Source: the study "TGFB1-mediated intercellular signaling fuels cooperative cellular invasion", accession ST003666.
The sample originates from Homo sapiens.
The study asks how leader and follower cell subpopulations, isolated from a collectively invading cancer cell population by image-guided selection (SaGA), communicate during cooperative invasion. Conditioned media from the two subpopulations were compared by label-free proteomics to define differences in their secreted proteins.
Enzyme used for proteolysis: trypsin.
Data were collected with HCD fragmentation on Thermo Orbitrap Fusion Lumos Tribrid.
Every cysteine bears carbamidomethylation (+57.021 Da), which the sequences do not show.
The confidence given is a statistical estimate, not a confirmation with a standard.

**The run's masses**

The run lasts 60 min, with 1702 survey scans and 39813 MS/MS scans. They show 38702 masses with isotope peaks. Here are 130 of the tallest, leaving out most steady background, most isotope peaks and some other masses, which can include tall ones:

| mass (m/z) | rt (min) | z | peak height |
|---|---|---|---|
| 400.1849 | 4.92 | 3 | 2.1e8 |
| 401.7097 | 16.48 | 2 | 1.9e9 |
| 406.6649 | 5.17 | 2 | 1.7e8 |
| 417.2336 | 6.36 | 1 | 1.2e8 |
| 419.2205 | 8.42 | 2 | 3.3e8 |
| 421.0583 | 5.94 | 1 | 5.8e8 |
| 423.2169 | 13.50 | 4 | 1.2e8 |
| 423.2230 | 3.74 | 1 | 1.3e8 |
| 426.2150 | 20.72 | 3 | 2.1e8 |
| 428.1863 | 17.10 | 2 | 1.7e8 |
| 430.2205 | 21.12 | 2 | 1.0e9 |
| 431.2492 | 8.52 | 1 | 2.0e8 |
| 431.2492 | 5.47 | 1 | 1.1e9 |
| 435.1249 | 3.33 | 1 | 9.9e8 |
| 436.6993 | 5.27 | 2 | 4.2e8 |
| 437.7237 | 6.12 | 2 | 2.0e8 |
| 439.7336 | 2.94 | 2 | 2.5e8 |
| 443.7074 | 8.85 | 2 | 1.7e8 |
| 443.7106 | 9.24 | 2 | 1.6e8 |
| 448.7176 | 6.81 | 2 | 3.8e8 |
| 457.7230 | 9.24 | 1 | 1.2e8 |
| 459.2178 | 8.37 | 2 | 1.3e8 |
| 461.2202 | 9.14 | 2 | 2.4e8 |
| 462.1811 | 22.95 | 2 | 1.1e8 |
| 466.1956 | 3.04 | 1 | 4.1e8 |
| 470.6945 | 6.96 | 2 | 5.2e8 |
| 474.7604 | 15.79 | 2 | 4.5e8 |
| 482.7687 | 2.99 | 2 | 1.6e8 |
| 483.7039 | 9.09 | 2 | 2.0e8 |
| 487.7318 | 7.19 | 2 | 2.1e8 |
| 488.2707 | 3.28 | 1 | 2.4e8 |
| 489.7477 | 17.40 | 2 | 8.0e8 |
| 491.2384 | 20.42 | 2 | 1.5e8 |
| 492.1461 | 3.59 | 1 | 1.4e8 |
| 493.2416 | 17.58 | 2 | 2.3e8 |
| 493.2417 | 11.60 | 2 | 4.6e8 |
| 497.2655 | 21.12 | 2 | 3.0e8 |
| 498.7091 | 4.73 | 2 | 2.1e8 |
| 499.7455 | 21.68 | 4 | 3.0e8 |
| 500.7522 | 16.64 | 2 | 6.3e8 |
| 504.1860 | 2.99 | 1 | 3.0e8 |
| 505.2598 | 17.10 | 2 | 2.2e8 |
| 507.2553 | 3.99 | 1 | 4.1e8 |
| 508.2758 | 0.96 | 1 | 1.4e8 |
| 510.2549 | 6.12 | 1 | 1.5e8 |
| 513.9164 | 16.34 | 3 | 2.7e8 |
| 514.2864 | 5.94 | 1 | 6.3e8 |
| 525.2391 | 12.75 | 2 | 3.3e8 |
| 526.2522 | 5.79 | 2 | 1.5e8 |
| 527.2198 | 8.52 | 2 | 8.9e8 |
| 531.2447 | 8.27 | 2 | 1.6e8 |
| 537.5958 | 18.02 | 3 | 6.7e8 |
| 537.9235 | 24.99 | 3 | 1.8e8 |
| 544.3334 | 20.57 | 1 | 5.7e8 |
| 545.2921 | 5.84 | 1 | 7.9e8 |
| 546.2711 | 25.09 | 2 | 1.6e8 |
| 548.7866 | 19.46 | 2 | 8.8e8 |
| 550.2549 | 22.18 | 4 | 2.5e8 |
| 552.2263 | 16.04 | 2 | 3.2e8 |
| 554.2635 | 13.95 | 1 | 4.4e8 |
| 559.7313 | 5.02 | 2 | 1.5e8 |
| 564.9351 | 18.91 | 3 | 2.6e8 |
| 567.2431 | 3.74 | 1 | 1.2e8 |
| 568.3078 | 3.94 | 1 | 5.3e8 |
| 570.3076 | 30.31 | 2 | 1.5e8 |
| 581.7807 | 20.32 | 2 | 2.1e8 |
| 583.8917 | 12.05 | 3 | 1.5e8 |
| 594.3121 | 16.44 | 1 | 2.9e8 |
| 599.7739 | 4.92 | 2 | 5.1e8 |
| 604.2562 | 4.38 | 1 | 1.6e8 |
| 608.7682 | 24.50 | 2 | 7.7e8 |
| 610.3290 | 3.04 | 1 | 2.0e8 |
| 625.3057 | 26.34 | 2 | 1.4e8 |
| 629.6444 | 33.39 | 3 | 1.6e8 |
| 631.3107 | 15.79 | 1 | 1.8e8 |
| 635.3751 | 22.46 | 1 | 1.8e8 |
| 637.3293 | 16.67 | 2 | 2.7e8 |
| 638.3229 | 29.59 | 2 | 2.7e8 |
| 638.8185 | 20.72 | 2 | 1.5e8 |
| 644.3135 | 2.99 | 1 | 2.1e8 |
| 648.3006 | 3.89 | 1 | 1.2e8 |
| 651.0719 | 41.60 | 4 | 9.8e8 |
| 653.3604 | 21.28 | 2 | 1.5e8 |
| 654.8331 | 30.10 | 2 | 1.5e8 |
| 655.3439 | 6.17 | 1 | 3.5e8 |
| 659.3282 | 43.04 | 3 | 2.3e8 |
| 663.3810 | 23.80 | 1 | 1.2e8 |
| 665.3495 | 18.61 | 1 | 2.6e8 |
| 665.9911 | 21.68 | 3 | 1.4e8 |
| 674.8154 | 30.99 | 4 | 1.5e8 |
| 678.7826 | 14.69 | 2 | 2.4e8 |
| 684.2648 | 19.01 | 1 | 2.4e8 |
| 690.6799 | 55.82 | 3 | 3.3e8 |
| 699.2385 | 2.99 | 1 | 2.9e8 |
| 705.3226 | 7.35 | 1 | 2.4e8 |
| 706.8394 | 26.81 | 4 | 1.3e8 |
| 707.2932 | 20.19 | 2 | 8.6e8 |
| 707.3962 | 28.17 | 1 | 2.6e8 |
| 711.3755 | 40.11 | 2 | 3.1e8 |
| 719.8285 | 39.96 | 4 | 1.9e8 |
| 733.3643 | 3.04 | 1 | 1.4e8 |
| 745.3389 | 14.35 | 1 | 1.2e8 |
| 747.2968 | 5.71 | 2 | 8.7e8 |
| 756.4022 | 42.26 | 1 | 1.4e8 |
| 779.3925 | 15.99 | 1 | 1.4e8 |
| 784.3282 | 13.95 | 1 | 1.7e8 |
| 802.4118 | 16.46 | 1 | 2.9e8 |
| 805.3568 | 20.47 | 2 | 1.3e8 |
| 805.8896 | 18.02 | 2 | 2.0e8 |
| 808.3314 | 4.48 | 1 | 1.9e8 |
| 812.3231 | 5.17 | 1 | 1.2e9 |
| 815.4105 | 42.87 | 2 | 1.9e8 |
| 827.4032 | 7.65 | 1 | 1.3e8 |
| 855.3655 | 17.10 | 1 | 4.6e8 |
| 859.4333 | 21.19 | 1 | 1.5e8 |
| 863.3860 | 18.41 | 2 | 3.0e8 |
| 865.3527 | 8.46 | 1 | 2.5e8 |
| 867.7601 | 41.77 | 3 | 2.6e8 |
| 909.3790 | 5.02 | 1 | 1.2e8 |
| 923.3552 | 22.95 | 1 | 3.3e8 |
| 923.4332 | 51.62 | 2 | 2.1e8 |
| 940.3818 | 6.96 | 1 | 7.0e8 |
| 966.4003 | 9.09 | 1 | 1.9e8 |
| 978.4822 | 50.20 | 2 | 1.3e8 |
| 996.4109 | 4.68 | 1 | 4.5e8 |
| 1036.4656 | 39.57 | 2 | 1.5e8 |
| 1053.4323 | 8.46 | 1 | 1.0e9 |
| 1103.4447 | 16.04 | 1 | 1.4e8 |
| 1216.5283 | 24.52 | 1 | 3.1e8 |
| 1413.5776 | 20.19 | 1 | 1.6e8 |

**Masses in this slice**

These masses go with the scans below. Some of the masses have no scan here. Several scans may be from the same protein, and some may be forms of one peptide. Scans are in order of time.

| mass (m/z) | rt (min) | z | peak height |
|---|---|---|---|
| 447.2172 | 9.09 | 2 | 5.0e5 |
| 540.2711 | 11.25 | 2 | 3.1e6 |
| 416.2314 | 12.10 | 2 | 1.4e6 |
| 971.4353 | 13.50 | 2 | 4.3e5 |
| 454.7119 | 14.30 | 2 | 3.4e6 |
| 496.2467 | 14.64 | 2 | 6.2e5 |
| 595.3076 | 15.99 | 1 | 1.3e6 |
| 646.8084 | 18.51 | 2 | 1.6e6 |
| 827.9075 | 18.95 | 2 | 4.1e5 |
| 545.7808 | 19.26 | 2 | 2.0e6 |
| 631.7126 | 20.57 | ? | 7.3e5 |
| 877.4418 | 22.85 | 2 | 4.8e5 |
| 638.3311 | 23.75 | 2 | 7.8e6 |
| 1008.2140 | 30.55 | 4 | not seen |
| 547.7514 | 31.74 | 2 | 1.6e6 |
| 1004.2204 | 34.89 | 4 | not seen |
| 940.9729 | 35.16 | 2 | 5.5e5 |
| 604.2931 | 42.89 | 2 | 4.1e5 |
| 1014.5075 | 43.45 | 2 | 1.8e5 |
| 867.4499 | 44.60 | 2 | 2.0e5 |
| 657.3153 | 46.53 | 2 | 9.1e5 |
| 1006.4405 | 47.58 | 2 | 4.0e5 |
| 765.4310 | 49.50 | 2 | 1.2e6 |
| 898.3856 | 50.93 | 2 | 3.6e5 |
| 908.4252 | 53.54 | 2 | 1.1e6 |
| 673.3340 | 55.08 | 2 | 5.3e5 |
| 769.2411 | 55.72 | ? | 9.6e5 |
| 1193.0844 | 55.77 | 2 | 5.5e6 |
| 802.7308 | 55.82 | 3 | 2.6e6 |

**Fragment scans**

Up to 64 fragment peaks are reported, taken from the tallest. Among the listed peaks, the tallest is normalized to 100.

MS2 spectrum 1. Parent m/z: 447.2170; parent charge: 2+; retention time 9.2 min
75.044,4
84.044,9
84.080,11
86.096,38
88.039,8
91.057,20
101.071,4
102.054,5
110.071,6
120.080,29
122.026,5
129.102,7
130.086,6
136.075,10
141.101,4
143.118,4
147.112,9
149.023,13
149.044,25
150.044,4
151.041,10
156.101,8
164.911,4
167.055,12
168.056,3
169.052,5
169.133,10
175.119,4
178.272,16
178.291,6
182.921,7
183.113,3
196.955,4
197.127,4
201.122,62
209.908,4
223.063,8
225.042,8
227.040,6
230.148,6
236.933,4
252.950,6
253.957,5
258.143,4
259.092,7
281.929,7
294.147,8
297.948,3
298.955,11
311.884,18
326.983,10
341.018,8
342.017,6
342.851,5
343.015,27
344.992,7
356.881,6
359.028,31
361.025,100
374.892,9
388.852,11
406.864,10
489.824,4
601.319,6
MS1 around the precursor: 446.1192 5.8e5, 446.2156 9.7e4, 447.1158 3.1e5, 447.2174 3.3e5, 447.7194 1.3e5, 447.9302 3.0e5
Potential peptides: none found

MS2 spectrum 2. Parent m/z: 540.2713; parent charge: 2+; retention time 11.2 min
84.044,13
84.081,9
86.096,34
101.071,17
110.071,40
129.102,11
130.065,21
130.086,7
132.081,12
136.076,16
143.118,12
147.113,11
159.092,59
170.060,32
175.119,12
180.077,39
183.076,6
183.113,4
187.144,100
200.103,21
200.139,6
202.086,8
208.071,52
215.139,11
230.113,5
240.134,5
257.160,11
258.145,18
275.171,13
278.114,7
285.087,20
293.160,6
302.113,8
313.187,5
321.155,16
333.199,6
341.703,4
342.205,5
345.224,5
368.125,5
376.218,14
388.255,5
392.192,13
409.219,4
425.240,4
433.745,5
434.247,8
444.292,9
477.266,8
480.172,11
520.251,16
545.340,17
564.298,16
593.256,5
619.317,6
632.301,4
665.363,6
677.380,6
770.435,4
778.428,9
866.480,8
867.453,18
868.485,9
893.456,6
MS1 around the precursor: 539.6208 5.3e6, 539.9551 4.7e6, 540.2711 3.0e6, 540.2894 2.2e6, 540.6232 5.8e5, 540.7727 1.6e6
Potential peptides:
* WDTLSTTQK 0.99
Labelled peaks:
84.044	imm(Q-NH3)
84.081	imm(K-NH3)
86.096	imm(L/I)
101.071	imm(Q)
129.102	y1-H2O
130.086	y1-NH3
147.113	y1
159.092	imm(W)
257.160	y2-H2O
258.145	y2-NH3
275.171	y2
302.113	b2
376.218	y3
477.266	y4
564.298	y5
677.380	y6
778.428	y7
893.456	y8

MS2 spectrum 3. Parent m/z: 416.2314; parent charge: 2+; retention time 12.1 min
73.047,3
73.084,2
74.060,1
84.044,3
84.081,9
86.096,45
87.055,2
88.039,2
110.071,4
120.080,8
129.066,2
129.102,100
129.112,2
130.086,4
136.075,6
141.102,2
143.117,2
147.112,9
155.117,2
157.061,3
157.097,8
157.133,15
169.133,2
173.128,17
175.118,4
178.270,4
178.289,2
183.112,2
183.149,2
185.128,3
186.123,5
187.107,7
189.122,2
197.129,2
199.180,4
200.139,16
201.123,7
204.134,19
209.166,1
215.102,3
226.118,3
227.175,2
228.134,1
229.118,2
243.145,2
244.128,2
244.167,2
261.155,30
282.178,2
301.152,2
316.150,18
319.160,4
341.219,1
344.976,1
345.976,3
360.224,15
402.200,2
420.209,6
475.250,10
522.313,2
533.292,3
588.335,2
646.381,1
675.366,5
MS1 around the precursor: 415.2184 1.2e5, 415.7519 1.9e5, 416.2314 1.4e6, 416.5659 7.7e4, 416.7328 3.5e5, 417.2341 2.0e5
Potential peptides:
* GVSLDVGGK 0.99
Labelled peaks:
84.081	imm(K-NH3)
86.096	imm(L/I)
88.039	imm(D)
129.102	a2
130.086	y1-NH3
147.112	y1
157.097	b2
173.128	int(SL-CO)
183.112	int(SL-H2O)
186.123	y2-H2O
187.107	y2-NH3
201.123	int(SL)
204.134	y2
215.102	int(DV)
226.118	b3-H2O
229.118	int(LD)
243.145	y3-H2O
244.128	b3
261.155	y3
316.150	int(SLD)
360.224	y4
475.250	y5
588.335	y6
675.366	y7

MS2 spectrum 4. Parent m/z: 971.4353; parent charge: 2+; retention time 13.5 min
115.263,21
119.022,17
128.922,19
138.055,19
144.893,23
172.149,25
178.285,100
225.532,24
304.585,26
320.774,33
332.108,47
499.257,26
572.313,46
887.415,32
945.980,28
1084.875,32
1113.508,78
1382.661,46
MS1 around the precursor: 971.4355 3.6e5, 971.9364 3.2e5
Potential peptides:
* SDEVEPATPEEGEPATQR 0.90
Labelled peaks:
332.108	b3
572.313	y5
887.415	y8
1113.508	y10
1382.661	y13

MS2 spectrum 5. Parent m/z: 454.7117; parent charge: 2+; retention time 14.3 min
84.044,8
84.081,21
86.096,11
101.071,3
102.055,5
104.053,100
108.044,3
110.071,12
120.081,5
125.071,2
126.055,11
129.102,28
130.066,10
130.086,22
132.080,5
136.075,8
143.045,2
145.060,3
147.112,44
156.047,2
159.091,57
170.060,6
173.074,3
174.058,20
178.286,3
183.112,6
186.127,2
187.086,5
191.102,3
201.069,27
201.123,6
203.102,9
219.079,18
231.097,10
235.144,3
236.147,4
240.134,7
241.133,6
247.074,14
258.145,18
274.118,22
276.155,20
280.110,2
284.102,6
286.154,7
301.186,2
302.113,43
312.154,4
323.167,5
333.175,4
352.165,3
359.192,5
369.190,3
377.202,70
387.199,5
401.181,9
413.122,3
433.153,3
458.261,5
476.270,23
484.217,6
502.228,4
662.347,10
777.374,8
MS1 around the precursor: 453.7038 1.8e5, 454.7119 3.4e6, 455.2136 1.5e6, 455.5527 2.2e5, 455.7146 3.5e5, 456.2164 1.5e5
Potential peptides:
* MDWVTEK 0.99
Labelled peaks:
84.044	imm(E-H2O)
84.081	imm(K-NH3)
102.055	imm(E)
104.053	imm(M)
129.102	y1-H2O
130.086	y1-NH3
147.112	y1
159.091	imm(W)
183.112	int(VT-H2O)
201.123	int(VT)
203.102	int(TE-CO)
219.079	a2
231.097	int(TE)
247.074	b2
258.145	y2-H2O
274.118	int(DW-CO)
276.155	y2
286.154	int(WV)
302.113	int(DW)
323.167	y5-NH3^2+
359.192	y3-H2O
369.190	int(WVT-H2O)
377.202	y3
387.199	int(WVT)
401.181	int(DWV)
433.153	b3
458.261	y4-H2O
476.270	y4
502.228	int(DWVT)
662.347	y5
777.374	y6

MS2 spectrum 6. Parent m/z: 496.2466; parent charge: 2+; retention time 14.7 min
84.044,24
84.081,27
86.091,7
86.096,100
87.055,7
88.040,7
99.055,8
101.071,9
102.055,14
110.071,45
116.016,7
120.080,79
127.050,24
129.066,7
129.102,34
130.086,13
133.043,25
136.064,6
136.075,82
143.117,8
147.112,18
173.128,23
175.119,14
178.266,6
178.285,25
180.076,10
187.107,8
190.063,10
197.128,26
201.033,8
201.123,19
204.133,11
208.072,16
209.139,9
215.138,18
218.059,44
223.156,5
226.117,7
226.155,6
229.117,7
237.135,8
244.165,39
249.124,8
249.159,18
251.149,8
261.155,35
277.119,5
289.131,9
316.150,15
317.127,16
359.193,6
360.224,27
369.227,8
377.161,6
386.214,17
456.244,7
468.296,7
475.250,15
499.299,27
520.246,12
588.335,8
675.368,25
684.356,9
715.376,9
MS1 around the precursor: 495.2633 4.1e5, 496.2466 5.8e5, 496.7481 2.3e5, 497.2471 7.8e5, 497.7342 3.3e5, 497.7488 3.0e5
Relative to scan 3, the neutral mass is about 160.03 Da heavier. The peaks in common include that scan's y1, y2, y3, y4, y5, y6 and y7. Moved by the same mass: scan 3's b2 to 317.127 (b3 here).
Potential peptides:
* CGVSLDVGGK 0.99
Labelled peaks:
84.081	imm(K-NH3)
86.096	imm(L/I)
88.040	imm(D)
129.102	y1-H2O
130.086	y1-NH3
133.043	a1
147.112	y1
187.107	y2-NH3
190.063	a2
204.133	y2
218.059	b2
261.155	y3
289.131	a3
316.150	int(SLD)
317.127	b3
360.224	y4
475.250	y5
588.335	y6
675.368	y7

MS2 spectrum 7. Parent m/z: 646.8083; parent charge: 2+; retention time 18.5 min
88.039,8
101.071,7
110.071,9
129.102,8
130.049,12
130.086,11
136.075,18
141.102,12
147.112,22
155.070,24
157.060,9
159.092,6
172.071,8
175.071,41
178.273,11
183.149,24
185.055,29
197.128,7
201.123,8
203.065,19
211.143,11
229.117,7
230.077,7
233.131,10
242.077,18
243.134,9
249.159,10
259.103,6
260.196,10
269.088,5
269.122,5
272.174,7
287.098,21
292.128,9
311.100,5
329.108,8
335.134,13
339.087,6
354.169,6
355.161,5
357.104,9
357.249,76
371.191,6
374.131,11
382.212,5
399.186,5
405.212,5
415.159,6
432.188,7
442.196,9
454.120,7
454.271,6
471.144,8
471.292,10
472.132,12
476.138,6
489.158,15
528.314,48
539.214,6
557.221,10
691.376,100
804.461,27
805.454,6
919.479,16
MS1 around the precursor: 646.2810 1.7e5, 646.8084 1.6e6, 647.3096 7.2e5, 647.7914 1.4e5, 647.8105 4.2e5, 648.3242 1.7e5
Potential peptides:
* DSGNDIYGNPIK 0.99
Labelled peaks:
88.039	a1
129.102	y1-H2O
130.086	y1-NH3
136.075	imm(Y)
147.112	y1
172.071	int(GN)
175.071	a2
183.149	int(PI-CO)
185.055	b2-H2O
201.123	int(DI-CO)
203.065	b2
211.143	int(PI)
229.117	int(DI)
230.077	int(ND)
242.077	b3-H2O
259.103	int(SGN)
260.196	y2
287.098	int(GND)
335.134	int(YGN)
357.104	b4-NH3
357.249	y3
374.131	b4
432.188	int(YGNP)
454.271	y4-NH3
471.144	b5-H2O
471.292	y4
472.132	b5-NH3
489.158	b5
528.314	y5
691.376	y6
804.461	y7
919.479	y8

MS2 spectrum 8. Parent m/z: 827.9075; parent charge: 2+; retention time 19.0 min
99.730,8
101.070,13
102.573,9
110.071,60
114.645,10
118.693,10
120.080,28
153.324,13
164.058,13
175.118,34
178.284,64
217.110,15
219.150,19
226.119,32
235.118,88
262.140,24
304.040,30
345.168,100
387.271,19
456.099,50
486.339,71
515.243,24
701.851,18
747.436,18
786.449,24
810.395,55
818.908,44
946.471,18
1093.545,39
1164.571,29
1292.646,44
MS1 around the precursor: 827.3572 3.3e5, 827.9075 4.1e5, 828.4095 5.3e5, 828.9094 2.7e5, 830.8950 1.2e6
Potential peptides:
* HPQQAFCNADVVIR 0.99
Labelled peaks:
101.070	imm(Q)
110.071	imm(H)
120.080	imm(F)
175.118	y1
217.110	b2-H2O
226.119	int(PQ)
235.118	b2
345.168	b3-H2O
387.271	y3
486.339	y4
701.851	y12-H2O^2+
786.449	y7
818.908	prec-H2O^2+
946.471	y8
1093.545	y9
1164.571	y10
1292.646	y11

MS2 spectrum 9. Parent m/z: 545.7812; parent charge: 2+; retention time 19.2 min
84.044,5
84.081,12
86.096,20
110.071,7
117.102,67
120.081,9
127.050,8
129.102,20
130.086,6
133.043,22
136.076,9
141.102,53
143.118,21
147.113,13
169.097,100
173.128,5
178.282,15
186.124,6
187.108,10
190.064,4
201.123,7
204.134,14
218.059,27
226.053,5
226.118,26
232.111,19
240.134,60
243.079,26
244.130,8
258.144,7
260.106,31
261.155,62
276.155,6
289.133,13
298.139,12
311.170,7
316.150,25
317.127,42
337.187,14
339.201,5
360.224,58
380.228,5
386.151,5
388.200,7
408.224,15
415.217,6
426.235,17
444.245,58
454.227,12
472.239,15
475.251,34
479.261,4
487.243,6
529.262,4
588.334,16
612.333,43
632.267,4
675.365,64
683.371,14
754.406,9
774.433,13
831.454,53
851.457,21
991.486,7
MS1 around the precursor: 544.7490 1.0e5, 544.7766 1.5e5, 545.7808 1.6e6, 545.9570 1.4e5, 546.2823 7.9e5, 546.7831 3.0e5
Relative to scan 6, the neutral mass is about 99.07 Da heavier. The peaks in common include that scan's y1, y2, y3, y4, y5, y6 and y7. Shifted by that mass: that scan's b2 to 317.127 (b3 here).
Potential peptides:
* VCGVSLDVGGK 0.99
Labelled peaks:
84.081	imm(K-NH3)
86.096	imm(L/I)
129.102	y1-H2O
130.086	y1-NH3
133.043	imm(C(cam))
147.113	y1
186.124	y2-H2O
187.108	y2-NH3
204.134	y2
232.111	a2
244.130	y3-NH3
260.106	b2
261.155	y3
289.133	a3
298.139	int(SLD-H2O)
316.150	int(SLD)
317.127	b3
360.224	y4
415.217	int(VSLD)
475.251	y5
487.243	y10-H2O^2+
588.334	y6
675.365	y7
774.433	y8
831.454	y9
991.486	y10

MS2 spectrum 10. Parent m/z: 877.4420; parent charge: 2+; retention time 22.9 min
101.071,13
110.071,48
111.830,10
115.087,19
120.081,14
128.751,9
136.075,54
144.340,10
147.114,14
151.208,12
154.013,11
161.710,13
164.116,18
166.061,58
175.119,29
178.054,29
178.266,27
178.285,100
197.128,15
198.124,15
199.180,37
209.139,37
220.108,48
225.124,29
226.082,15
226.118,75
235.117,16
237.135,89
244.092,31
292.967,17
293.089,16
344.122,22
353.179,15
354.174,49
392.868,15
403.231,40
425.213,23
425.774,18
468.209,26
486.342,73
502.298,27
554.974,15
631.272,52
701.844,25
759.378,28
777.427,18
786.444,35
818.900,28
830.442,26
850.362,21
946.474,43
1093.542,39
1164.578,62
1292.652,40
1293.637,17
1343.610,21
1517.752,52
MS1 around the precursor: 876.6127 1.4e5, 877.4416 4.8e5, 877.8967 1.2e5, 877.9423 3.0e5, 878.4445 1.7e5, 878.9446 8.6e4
Compared with scan 8, the neutral mass is about 99.07 Da heavier. Shared peaks include scan 8's y1, y4, y7, y8, y9, y10 and y11.
Potential peptides:
* VHPQQAFCNADVVIR 0.99
Labelled peaks:
101.071	imm(Q)
110.071	imm(H)
120.081	imm(F)
175.119	y1
209.139	a2
237.135	b2
354.174	int(PQQ)
425.213	int(PQQA)
486.342	y4
701.844	y12-H2O^2+
759.378	y13^2+
786.444	y7
818.900	y14-H2O^2+
946.474	y8
1093.542	y9
1164.578	y10
1292.652	y11
1517.752	y13

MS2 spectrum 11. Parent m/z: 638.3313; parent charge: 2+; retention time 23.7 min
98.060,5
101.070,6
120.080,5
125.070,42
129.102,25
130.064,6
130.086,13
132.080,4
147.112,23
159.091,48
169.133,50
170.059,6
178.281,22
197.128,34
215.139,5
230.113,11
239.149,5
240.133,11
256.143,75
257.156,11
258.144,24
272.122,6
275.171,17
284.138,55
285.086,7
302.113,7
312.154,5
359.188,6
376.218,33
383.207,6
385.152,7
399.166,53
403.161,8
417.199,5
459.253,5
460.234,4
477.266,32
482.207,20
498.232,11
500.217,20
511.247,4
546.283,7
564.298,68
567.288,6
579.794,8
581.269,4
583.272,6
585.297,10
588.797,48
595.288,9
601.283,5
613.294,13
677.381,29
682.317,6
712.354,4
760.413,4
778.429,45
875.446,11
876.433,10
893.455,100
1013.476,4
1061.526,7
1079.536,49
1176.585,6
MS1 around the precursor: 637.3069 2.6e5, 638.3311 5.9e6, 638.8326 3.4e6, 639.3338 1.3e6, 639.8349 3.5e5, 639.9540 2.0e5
Compared with scan 2, this peptide measures about 196.12 Da heavier. Shared peaks include scan 2's y1, y2, y3, y4, y5, y6, y7 and y8. Shifted by that mass: scan 2's b2 to 498.232 (b4 here).
Potential peptides:
* VPWDTLSTTQK 0.99
Labelled peaks:
101.070	imm(Q)
129.102	y1-H2O
130.086	y1-NH3
147.112	y1
159.091	imm(W)
169.133	a2
197.128	b2
215.139	int(TL)
230.113	int(TQ)
256.143	int(PW-CO)
258.144	y2-NH3
275.171	y2
284.138	int(PW)
302.113	int(WD)
359.188	y3-NH3
376.218	y3
383.207	b3
385.152	int(WDT-H2O)
399.166	int(PWD)
403.161	int(WDT)
417.199	int(DTLS)
459.253	y4-H2O
477.266	y4
498.232	b4
546.283	y5-H2O
564.298	y5
579.794	y10-H2O^2+
581.269	b5-H2O
588.797	y10^2+
613.294	int(PWDTL)
677.381	y6
760.413	y7-H2O
778.429	y7
875.446	y8-H2O
876.433	y8-NH3
893.455	y8
1061.526	y9-H2O
1079.536	y9
1176.585	y10

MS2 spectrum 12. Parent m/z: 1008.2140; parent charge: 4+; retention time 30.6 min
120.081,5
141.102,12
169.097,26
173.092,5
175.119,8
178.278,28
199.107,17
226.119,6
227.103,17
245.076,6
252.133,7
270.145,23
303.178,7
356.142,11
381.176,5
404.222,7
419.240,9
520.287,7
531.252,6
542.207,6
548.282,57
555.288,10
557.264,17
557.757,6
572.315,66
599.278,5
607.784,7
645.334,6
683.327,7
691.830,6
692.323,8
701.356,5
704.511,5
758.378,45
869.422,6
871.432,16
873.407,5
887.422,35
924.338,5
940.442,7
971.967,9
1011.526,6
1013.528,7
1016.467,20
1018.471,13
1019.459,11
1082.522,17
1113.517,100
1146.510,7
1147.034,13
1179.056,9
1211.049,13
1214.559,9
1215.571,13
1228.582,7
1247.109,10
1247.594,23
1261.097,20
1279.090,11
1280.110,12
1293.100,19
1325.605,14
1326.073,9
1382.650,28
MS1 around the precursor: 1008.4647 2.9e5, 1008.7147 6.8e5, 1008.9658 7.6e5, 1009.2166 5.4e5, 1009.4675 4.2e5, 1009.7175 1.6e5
Relative to scan 4, the neutral mass is about 2087.97 Da heavier. The peaks in common include scan 4's y5, y8, y10 and y13.
Potential peptides:
* RYVQPPEM(ox)IGPM(ox)RPEQFSDEVEPATPEEGEPATQR 0.90
Labelled peaks:
120.081	imm(F)
141.102	int(PA-CO)
169.097	int(PA)
173.092	int(AT)
175.119	y1
199.107	int(TP)
226.119	int(QP)
227.103	int(PE)
245.076	int(DE)
252.133	int(PAT-H2O)
270.145	int(PAT)
303.178	y2
356.142	int(PEE)
404.222	y3
419.240	b3
542.207	int(PEEGE)
555.288	y5-NH3
557.264	y10^2+
572.315	y5
599.278	y11-NH3^2+
607.784	y11^2+
691.830	y13^2+
701.356	y6
758.378	y7
887.422	y8
1016.467	y9
1113.517	y10
1214.559	y11
1215.571	y11 M+1
1382.650	y13

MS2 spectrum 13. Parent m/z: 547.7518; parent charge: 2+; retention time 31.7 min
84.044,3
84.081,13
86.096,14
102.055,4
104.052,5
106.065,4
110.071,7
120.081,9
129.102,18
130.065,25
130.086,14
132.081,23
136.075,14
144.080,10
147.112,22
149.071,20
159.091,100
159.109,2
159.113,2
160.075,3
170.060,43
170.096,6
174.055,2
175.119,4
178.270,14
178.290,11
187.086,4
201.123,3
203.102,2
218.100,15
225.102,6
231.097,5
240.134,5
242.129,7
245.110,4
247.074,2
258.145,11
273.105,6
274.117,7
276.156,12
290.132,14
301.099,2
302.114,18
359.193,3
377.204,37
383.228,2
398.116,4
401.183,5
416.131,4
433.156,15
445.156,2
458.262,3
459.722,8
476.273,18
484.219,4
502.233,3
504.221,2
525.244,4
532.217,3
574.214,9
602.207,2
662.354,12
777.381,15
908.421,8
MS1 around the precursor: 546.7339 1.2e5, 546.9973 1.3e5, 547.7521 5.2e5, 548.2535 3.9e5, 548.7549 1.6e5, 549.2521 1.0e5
Compared with scan 5, this peptide measures about 186.08 Da heavier. Recurring here: that scan's y1, y2, y3, y4, y5 and y6. Moved by the same mass: scan 5's b2 to 433.156 (b3 here).
Potential peptides:
* WMDWVTEK 0.99
Labelled peaks:
84.044	imm(E-H2O)
84.081	imm(K-NH3)
102.055	imm(E)
104.052	imm(M)
129.102	y1-H2O
130.086	y1-NH3
147.112	y1
159.091	imm(W)
201.123	int(VT)
203.102	int(TE-CO)
231.097	int(TE)
247.074	int(MD)
258.145	y2-H2O
274.117	int(DW-CO)
276.156	y2
290.132	a2
302.114	int(DW)
359.193	y3-H2O
377.204	y3
401.183	int(DWV)
433.156	b3
458.262	y4-H2O
476.273	y4
502.233	int(DWVT)
662.354	y5
777.381	y6
908.421	y7

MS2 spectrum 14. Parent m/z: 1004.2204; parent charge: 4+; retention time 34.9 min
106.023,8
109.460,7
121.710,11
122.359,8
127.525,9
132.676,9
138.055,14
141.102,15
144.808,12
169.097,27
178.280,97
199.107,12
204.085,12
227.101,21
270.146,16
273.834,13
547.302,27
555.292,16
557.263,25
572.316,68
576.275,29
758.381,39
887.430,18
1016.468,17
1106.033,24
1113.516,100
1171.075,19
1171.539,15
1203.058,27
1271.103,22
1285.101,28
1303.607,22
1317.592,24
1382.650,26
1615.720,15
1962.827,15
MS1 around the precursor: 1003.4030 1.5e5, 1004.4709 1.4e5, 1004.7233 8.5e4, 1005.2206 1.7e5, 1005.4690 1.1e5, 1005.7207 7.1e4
Potential peptides:
* RYVQPPEM(ox)IGPMRPEQFSDEVEPATPEEGEPATQR 0.40
* RYVQPPEMIGPM(ox)RPEQFSDEVEPATPEEGEPATQR 0.20
Labelled peaks under the best match:
270.146	int(PAT)
547.302	b4
555.292	y5-NH3
557.263	y10^2+
572.316	y5
758.381	y7
887.430	y8
1016.468	y9
1113.516	y10
1382.650	y13

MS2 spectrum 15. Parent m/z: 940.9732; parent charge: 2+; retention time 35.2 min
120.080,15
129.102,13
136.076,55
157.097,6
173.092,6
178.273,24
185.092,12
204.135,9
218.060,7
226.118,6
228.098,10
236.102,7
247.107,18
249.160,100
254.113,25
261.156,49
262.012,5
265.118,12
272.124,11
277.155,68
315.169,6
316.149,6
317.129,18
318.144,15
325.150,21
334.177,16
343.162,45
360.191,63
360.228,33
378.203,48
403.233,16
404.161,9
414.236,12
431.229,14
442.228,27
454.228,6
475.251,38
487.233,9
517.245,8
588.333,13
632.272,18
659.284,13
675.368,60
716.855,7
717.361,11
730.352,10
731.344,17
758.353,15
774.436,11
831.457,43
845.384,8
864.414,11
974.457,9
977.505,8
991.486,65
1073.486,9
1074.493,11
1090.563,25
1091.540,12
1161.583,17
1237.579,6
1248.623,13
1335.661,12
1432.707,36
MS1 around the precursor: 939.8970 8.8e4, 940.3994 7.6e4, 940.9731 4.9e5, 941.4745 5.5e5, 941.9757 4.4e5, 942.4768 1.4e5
Against scan 9, the neutral mass is about 790.38 Da heavier. The peaks in common include scan 9's y3, y4, y5, y6, y7, y8, y9 and y10.
Potential peptides:
* IYTAPSSAVCGVSLDVGGK 0.99
Labelled peaks:
129.102	y1-H2O
136.076	imm(Y)
157.097	int(GV)
173.092	int(TA)
185.092	int(PS)
204.135	y2
218.060	int(CG)
247.107	int(YT-H2O)
249.160	a2
254.113	int(PSS-H2O)
261.156	y3
265.118	int(YT)
272.124	int(PSS)
277.155	b2
316.149	int(SLD)
317.129	int(VCG)
343.162	int(APSS)
360.191	b3-H2O
360.228	y4
378.203	b3
404.161	int(CGVS)
431.229	b4-H2O
442.228	int(PSSAV)
475.251	y5
588.333	y6
675.368	y7
716.855	y15^2+
717.361	y15^2+ M+1
774.436	y8
831.457	y9
974.457	y10-NH3
991.486	y10
1090.563	y11
1161.583	y12
1248.623	y13
1335.661	y14
1432.707	y15

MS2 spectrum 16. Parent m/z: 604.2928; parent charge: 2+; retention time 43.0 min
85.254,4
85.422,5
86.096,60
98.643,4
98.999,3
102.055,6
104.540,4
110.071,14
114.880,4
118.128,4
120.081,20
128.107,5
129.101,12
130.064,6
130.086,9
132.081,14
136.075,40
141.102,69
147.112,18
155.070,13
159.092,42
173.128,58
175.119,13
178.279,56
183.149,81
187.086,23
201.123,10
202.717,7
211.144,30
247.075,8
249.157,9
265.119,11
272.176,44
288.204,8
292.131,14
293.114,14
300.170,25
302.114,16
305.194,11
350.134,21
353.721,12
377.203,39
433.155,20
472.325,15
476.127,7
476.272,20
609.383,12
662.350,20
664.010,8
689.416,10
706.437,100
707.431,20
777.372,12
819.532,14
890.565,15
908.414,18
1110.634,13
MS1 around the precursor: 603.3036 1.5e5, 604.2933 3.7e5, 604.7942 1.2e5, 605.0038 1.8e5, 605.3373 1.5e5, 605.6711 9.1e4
Compared with scan 13, the neutral mass is about 113.08 Da heavier. Recurring here: that scan's y1, y3, y4, y5, y6 and y7.
Potential peptides:
* LWMDWVTEK 0.99
Labelled peaks:
86.096	imm(L/I)
102.055	imm(E)
129.101	y1-H2O
130.086	y1-NH3
147.112	y1
159.092	imm(W)
272.176	a2
300.170	b2
377.203	y3
433.155	int(WMD)
476.272	y4
662.350	y5
777.372	y6
908.414	y7

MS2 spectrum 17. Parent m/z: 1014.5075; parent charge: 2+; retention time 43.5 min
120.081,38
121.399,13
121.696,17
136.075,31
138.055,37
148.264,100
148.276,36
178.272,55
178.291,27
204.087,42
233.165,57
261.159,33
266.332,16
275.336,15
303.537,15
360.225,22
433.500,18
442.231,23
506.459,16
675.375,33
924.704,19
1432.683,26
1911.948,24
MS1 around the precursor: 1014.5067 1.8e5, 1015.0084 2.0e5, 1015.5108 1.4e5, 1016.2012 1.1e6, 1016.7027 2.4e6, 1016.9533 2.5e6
Against scan 15, the neutral mass is about 147.07 Da heavier. The peaks in common include scan 15's y4, y7 and y15.
Potential peptides:
* FIYTAPSSAVCGVSLDVGGK 0.60
Labelled peaks:
120.081	imm(F)
136.075	imm(Y)
233.165	a2
261.159	b2
360.225	y4
442.231	int(PSSAV)
675.375	y7
1432.683	y15

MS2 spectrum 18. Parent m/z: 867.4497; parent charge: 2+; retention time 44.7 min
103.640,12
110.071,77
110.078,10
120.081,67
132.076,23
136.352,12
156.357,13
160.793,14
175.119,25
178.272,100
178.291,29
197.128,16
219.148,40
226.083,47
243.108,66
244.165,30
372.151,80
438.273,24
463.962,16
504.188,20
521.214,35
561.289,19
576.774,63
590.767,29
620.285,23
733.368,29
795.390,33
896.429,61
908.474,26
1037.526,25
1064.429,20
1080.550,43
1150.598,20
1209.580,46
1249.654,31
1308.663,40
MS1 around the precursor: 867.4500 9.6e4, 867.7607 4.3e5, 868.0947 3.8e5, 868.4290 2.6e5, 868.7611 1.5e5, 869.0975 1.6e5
Potential peptides:
* NQEIVIEISFETSPK 0.99
Labelled peaks:
120.081	imm(F)
226.083	b2-NH3
243.108	b2
244.165	y2
372.151	b3
561.289	y5
795.390	y7
908.474	y8
1037.526	y9
1150.598	y10
1249.654	y11

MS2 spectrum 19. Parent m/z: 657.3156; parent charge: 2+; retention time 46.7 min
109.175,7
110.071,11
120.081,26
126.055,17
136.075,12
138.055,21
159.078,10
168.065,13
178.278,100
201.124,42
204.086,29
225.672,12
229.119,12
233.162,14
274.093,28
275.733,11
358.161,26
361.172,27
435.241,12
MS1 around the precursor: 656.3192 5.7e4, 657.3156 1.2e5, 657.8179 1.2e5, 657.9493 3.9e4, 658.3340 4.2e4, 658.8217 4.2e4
Potential peptides:
* DIEFIYTAPSSA 0.75
Labelled peaks:
120.081	imm(F)
136.075	imm(Y)
159.078	y2-H2O
201.124	a2
229.119	b2
358.161	b3
361.172	y4

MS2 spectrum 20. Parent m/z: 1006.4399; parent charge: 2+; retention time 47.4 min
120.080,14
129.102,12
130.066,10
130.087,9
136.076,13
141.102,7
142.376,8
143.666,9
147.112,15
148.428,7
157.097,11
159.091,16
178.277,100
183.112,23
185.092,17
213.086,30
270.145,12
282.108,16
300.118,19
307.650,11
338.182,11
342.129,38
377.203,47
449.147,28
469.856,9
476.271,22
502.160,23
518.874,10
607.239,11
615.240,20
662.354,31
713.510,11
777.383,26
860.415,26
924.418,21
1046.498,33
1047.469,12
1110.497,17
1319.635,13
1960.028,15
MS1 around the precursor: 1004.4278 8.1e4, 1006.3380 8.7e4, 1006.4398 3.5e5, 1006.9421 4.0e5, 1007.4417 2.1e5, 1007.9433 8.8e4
Relative to scan 16, the neutral mass is about 804.29 Da heavier. Recurring here: scan 16's y1, y3, y4, y5 and y6.
Potential peptides:
* ISSPDECLWM(ox)DWVTEK 0.90
Labelled peaks:
129.102	y1-H2O
130.087	y1-NH3
147.112	y1
159.091	imm(W)
183.112	b2-H2O
270.145	b3-H2O
282.108	int(SPD-H2O)
300.118	int(SPD)
342.129	int(PDE)
377.203	y3
449.147	int(WM(ox)D)
476.271	y4
502.160	int(PDEC)
607.239	int(CLWM(ox))
662.354	y5
777.383	y6
860.415	y7-CH4SO
924.418	y7
1046.498	y8-CH4SO
1110.497	y8

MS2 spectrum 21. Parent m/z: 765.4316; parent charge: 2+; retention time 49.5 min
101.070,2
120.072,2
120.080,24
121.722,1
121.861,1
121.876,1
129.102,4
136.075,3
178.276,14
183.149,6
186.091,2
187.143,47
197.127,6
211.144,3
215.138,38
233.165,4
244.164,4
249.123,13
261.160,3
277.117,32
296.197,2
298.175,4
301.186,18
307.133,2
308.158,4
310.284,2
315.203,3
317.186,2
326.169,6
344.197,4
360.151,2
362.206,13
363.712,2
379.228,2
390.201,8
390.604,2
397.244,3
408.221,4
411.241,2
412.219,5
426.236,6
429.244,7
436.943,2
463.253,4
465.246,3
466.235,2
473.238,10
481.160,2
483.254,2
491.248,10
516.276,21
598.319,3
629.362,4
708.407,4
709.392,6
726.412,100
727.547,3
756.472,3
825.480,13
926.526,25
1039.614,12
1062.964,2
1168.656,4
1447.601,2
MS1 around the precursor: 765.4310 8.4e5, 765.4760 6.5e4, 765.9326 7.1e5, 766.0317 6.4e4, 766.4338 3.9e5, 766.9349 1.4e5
Potential peptides:
* TLFEITVPLSQGPK 0.99
Labelled peaks:
101.070	imm(Q)
120.080	imm(F)
129.102	y1-H2O
183.149	int(PL-CO)
187.143	a2
197.127	b2-H2O
211.144	int(PL)
215.138	b2
233.165	int(LF-CO)
244.164	y2
249.123	int(FE-CO)
261.160	int(LF)
277.117	int(FE)
298.175	int(TVP)
301.186	y3
344.197	b3-H2O
362.206	b3
363.712	y7^2+
390.201	int(LFE)
397.244	int(VPLS)
412.219	y4-NH3
426.236	int(PLSQ)
429.244	y4
463.253	a4
473.238	b4-H2O
483.254	int(PLSQG)
491.248	b4
516.276	y5
629.362	y6
708.407	y7-H2O
709.392	y7-NH3
726.412	y7
825.480	y8
926.526	y9
1039.614	y10
1168.656	y11

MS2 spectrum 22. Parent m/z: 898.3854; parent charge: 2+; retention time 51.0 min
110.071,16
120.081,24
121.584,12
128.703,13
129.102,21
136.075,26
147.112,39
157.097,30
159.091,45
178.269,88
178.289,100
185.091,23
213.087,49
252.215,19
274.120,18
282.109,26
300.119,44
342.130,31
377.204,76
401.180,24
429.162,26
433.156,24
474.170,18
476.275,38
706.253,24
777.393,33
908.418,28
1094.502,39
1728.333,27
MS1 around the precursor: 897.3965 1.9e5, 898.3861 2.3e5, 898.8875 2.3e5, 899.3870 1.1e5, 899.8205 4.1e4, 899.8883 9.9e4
Compared with scan 16, this peptide measures about 588.19 Da heavier. The peaks in common include that scan's y1, y3, y4 and y7.
Potential peptides:
* SPDECLWMDWVTEK 0.99
Labelled peaks:
129.102	y1-H2O
147.112	y1
157.097	a2
159.091	imm(W)
185.091	b2
213.087	int(PD)
274.120	int(CL)
282.109	b3-H2O
300.119	b3
342.130	int(PDE)
377.204	y3
401.180	int(DWV)
429.162	b4
433.156	int(WMD)
476.275	y4
777.393	y6
908.418	y7
1094.502	y8

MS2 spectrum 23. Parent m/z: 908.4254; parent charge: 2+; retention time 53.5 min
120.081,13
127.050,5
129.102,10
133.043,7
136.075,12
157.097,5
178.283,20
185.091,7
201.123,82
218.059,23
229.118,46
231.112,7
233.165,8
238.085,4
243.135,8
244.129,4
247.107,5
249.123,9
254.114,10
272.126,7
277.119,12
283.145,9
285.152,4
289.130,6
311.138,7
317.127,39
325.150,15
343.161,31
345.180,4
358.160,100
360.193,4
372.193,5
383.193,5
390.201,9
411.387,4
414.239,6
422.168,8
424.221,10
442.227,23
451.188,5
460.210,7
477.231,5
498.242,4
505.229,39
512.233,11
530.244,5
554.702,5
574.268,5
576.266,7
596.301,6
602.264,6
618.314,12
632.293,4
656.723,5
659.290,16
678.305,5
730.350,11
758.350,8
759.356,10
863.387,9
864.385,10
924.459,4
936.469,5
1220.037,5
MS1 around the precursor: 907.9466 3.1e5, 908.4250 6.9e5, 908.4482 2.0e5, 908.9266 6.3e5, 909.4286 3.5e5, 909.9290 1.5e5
Potential peptides:
* DIEFIYTAPSSAVCGVS 0.50
Labelled peaks:
120.081	imm(F)
129.102	int(GV-CO)
133.043	imm(C(cam))
136.075	imm(Y)
157.097	int(GV)
185.091	int(PS)
201.123	a2
218.059	int(CG)
229.118	b2
243.135	int(IE)
244.129	y3-H2O
249.123	int(EF-CO)
254.114	int(PSS-H2O)
272.126	int(PSS)
277.119	int(EF)
317.127	int(VCG)
343.161	int(APSS)
358.160	b3
372.193	int(IEF-H2O)
390.201	int(IEF)
422.168	y4
424.221	int(FIY)
442.227	int(PSSAV)
477.231	a4
505.229	b4
574.268	y6-H2O
602.264	int(PSSAVC)
618.314	b5
863.387	y9

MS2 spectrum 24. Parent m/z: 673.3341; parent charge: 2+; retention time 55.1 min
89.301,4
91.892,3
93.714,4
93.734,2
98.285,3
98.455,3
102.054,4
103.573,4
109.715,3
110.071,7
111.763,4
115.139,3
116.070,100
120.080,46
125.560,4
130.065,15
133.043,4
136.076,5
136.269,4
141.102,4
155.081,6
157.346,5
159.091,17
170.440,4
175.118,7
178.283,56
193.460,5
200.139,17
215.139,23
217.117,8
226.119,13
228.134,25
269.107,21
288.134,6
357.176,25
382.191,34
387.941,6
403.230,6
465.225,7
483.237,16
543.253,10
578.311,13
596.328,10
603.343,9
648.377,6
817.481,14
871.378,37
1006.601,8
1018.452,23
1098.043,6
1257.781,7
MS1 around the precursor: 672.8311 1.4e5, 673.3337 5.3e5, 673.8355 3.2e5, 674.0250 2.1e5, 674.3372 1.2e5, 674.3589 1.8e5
Potential peptides:
* MHITLCDFIVP 0.99
Labelled peaks:
110.071	imm(H)
116.070	y1
120.080	imm(F)
133.043	imm(C(cam))
215.139	y2
269.107	b2
382.191	b3
465.225	b4-H2O
483.237	b4
578.311	b5-H2O
871.378	b7
1018.452	b8

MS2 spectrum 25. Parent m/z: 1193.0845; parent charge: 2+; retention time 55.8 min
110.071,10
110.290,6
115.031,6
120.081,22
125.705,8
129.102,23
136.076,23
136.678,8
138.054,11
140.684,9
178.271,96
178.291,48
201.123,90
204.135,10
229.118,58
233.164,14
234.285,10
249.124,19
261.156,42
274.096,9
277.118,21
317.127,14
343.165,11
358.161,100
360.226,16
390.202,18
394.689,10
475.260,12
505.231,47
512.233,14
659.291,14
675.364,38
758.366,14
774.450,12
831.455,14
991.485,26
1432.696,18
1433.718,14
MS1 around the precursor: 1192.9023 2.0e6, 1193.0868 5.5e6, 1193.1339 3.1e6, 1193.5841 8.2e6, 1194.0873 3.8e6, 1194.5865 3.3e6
Against scan 15, the neutral mass is about 504.22 Da heavier. Recurring here: scan 15's y3, y4, y5, y7, y8, y9, y10 and y15.
Potential peptides:
* DIEFIYTAPSSAVCGVSLDVGGK 0.99
Labelled peaks:
120.081	imm(F)
129.102	y1-H2O
136.076	imm(Y)
201.123	a2
204.135	y2
229.118	b2
249.124	int(EF-CO)
261.156	y3
277.118	int(EF)
317.127	int(VCG)
358.161	b3
360.226	y4
390.202	int(IEF)
475.260	y5
505.231	b4
675.364	y7
774.450	y8
831.455	y9
991.485	y10
1432.696	y15

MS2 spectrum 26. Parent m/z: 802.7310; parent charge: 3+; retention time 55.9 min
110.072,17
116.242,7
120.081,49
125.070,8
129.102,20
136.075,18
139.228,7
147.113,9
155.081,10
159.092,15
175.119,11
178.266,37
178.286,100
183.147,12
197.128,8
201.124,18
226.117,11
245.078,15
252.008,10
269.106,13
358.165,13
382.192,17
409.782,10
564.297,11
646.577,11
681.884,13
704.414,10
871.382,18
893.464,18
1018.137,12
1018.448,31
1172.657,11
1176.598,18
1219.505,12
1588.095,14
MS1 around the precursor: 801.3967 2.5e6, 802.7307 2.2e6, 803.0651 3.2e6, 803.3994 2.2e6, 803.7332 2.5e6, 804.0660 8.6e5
Compared with scan 24, the neutral mass is about 1060.52 Da heavier. The peaks in common include scan 24's b2, b3, b7 and b8. Moved by the same mass: scan 24's y1 to 1176.598 (y10 here).
Potential peptides:
* MHITLCDFIVPWDTLSTTQK 0.90
Labelled peaks:
110.072	imm(H)
120.081	imm(F)
129.102	y1-H2O
147.113	y1
159.092	imm(W)
269.106	b2
382.192	b3
564.297	y5
871.382	b7
893.464	y8
1018.448	b8
1176.598	y10

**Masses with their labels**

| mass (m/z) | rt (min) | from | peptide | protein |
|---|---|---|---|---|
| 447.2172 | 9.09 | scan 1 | unknown | - |
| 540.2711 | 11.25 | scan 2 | WDTLSTTQK | TIMP2 |
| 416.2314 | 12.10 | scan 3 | GVSLDVGGK | TIMP2 |
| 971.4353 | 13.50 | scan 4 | SDEVEPATPEEGEPATQR | GAGE12G (or a close relative) |
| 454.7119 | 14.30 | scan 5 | MDWVTEK | TIMP2 |
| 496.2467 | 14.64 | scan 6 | CGVSLDVGGK | TIMP2 |
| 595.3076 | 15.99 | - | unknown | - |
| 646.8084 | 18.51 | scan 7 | DSGNDIYGNPIK | TIMP2 |
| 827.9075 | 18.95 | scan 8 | HPQQAFCNADVVIR | TIMP2 |
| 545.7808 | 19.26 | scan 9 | VCGVSLDVGGK | TIMP2 |
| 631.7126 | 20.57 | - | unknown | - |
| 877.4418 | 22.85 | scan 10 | VHPQQAFCNADVVIR | TIMP2 |
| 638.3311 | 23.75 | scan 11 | VPWDTLSTTQK | TIMP2 |
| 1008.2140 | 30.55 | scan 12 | RYVQPPEM(ox)IGPM(ox)RPEQFSDEVEPATPEEGEPATQR | GAGE12G (or a close relative) |
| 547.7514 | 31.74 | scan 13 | WMDWVTEK | TIMP2 |
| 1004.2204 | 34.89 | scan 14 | RYVQPPEM(ox)IGPMRPEQFSDEVEPATPEEGEPATQR (only a guess) | GAGE12G (or a close relative), if the peptide is right |
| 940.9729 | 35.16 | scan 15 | IYTAPSSAVCGVSLDVGGK | TIMP2 |
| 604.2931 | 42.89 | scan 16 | LWMDWVTEK | TIMP2 |
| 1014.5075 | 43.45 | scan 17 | FIYTAPSSAVCGVSLDVGGK (uncertain) | TIMP2, if the peptide is right |
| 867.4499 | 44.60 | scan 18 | NQEIVIEISFETSPK | LTA4H |
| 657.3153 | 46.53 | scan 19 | DIEFIYTAPSSA (uncertain) | TIMP2, if the peptide is right |
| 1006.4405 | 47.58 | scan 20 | ISSPDECLWM(ox)DWVTEK | TIMP2 |
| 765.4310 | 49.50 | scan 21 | TLFEITVPLSQGPK | VEGFC |
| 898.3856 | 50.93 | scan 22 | SPDECLWMDWVTEK | TIMP2 |
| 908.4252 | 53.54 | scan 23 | DIEFIYTAPSSAVCGVS (uncertain) | TIMP2, if the peptide is right |
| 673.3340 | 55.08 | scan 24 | MHITLCDFIVP | TIMP2 |
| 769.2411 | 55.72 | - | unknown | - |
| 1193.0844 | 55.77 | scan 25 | DIEFIYTAPSSAVCGVSLDVGGK | TIMP2 |
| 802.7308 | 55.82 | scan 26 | MHITLCDFIVPWDTLSTTQK | TIMP2 |

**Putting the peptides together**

- Scans 2, 3, 5, 6, 7, 8, 9, 10, 11, 13, 15, 16, 20, 22, 24, 25 and 26: 17 peptides of Metalloproteinase inhibitor 2 (TIMP2, P16035). These scans cover residues 32-46, 56-67, 85-107, 122-141 and 166-181 of its 220 residues. Scans 17, 19 and 23 may belong here too.
- Scans 4 and 12: 2 peptides of G antigen 12G (GAGE12G, P0CL81). These scans cover residues 16-50 of its 117 residues. Each could also come from a close relative. Scan 14 may belong here too.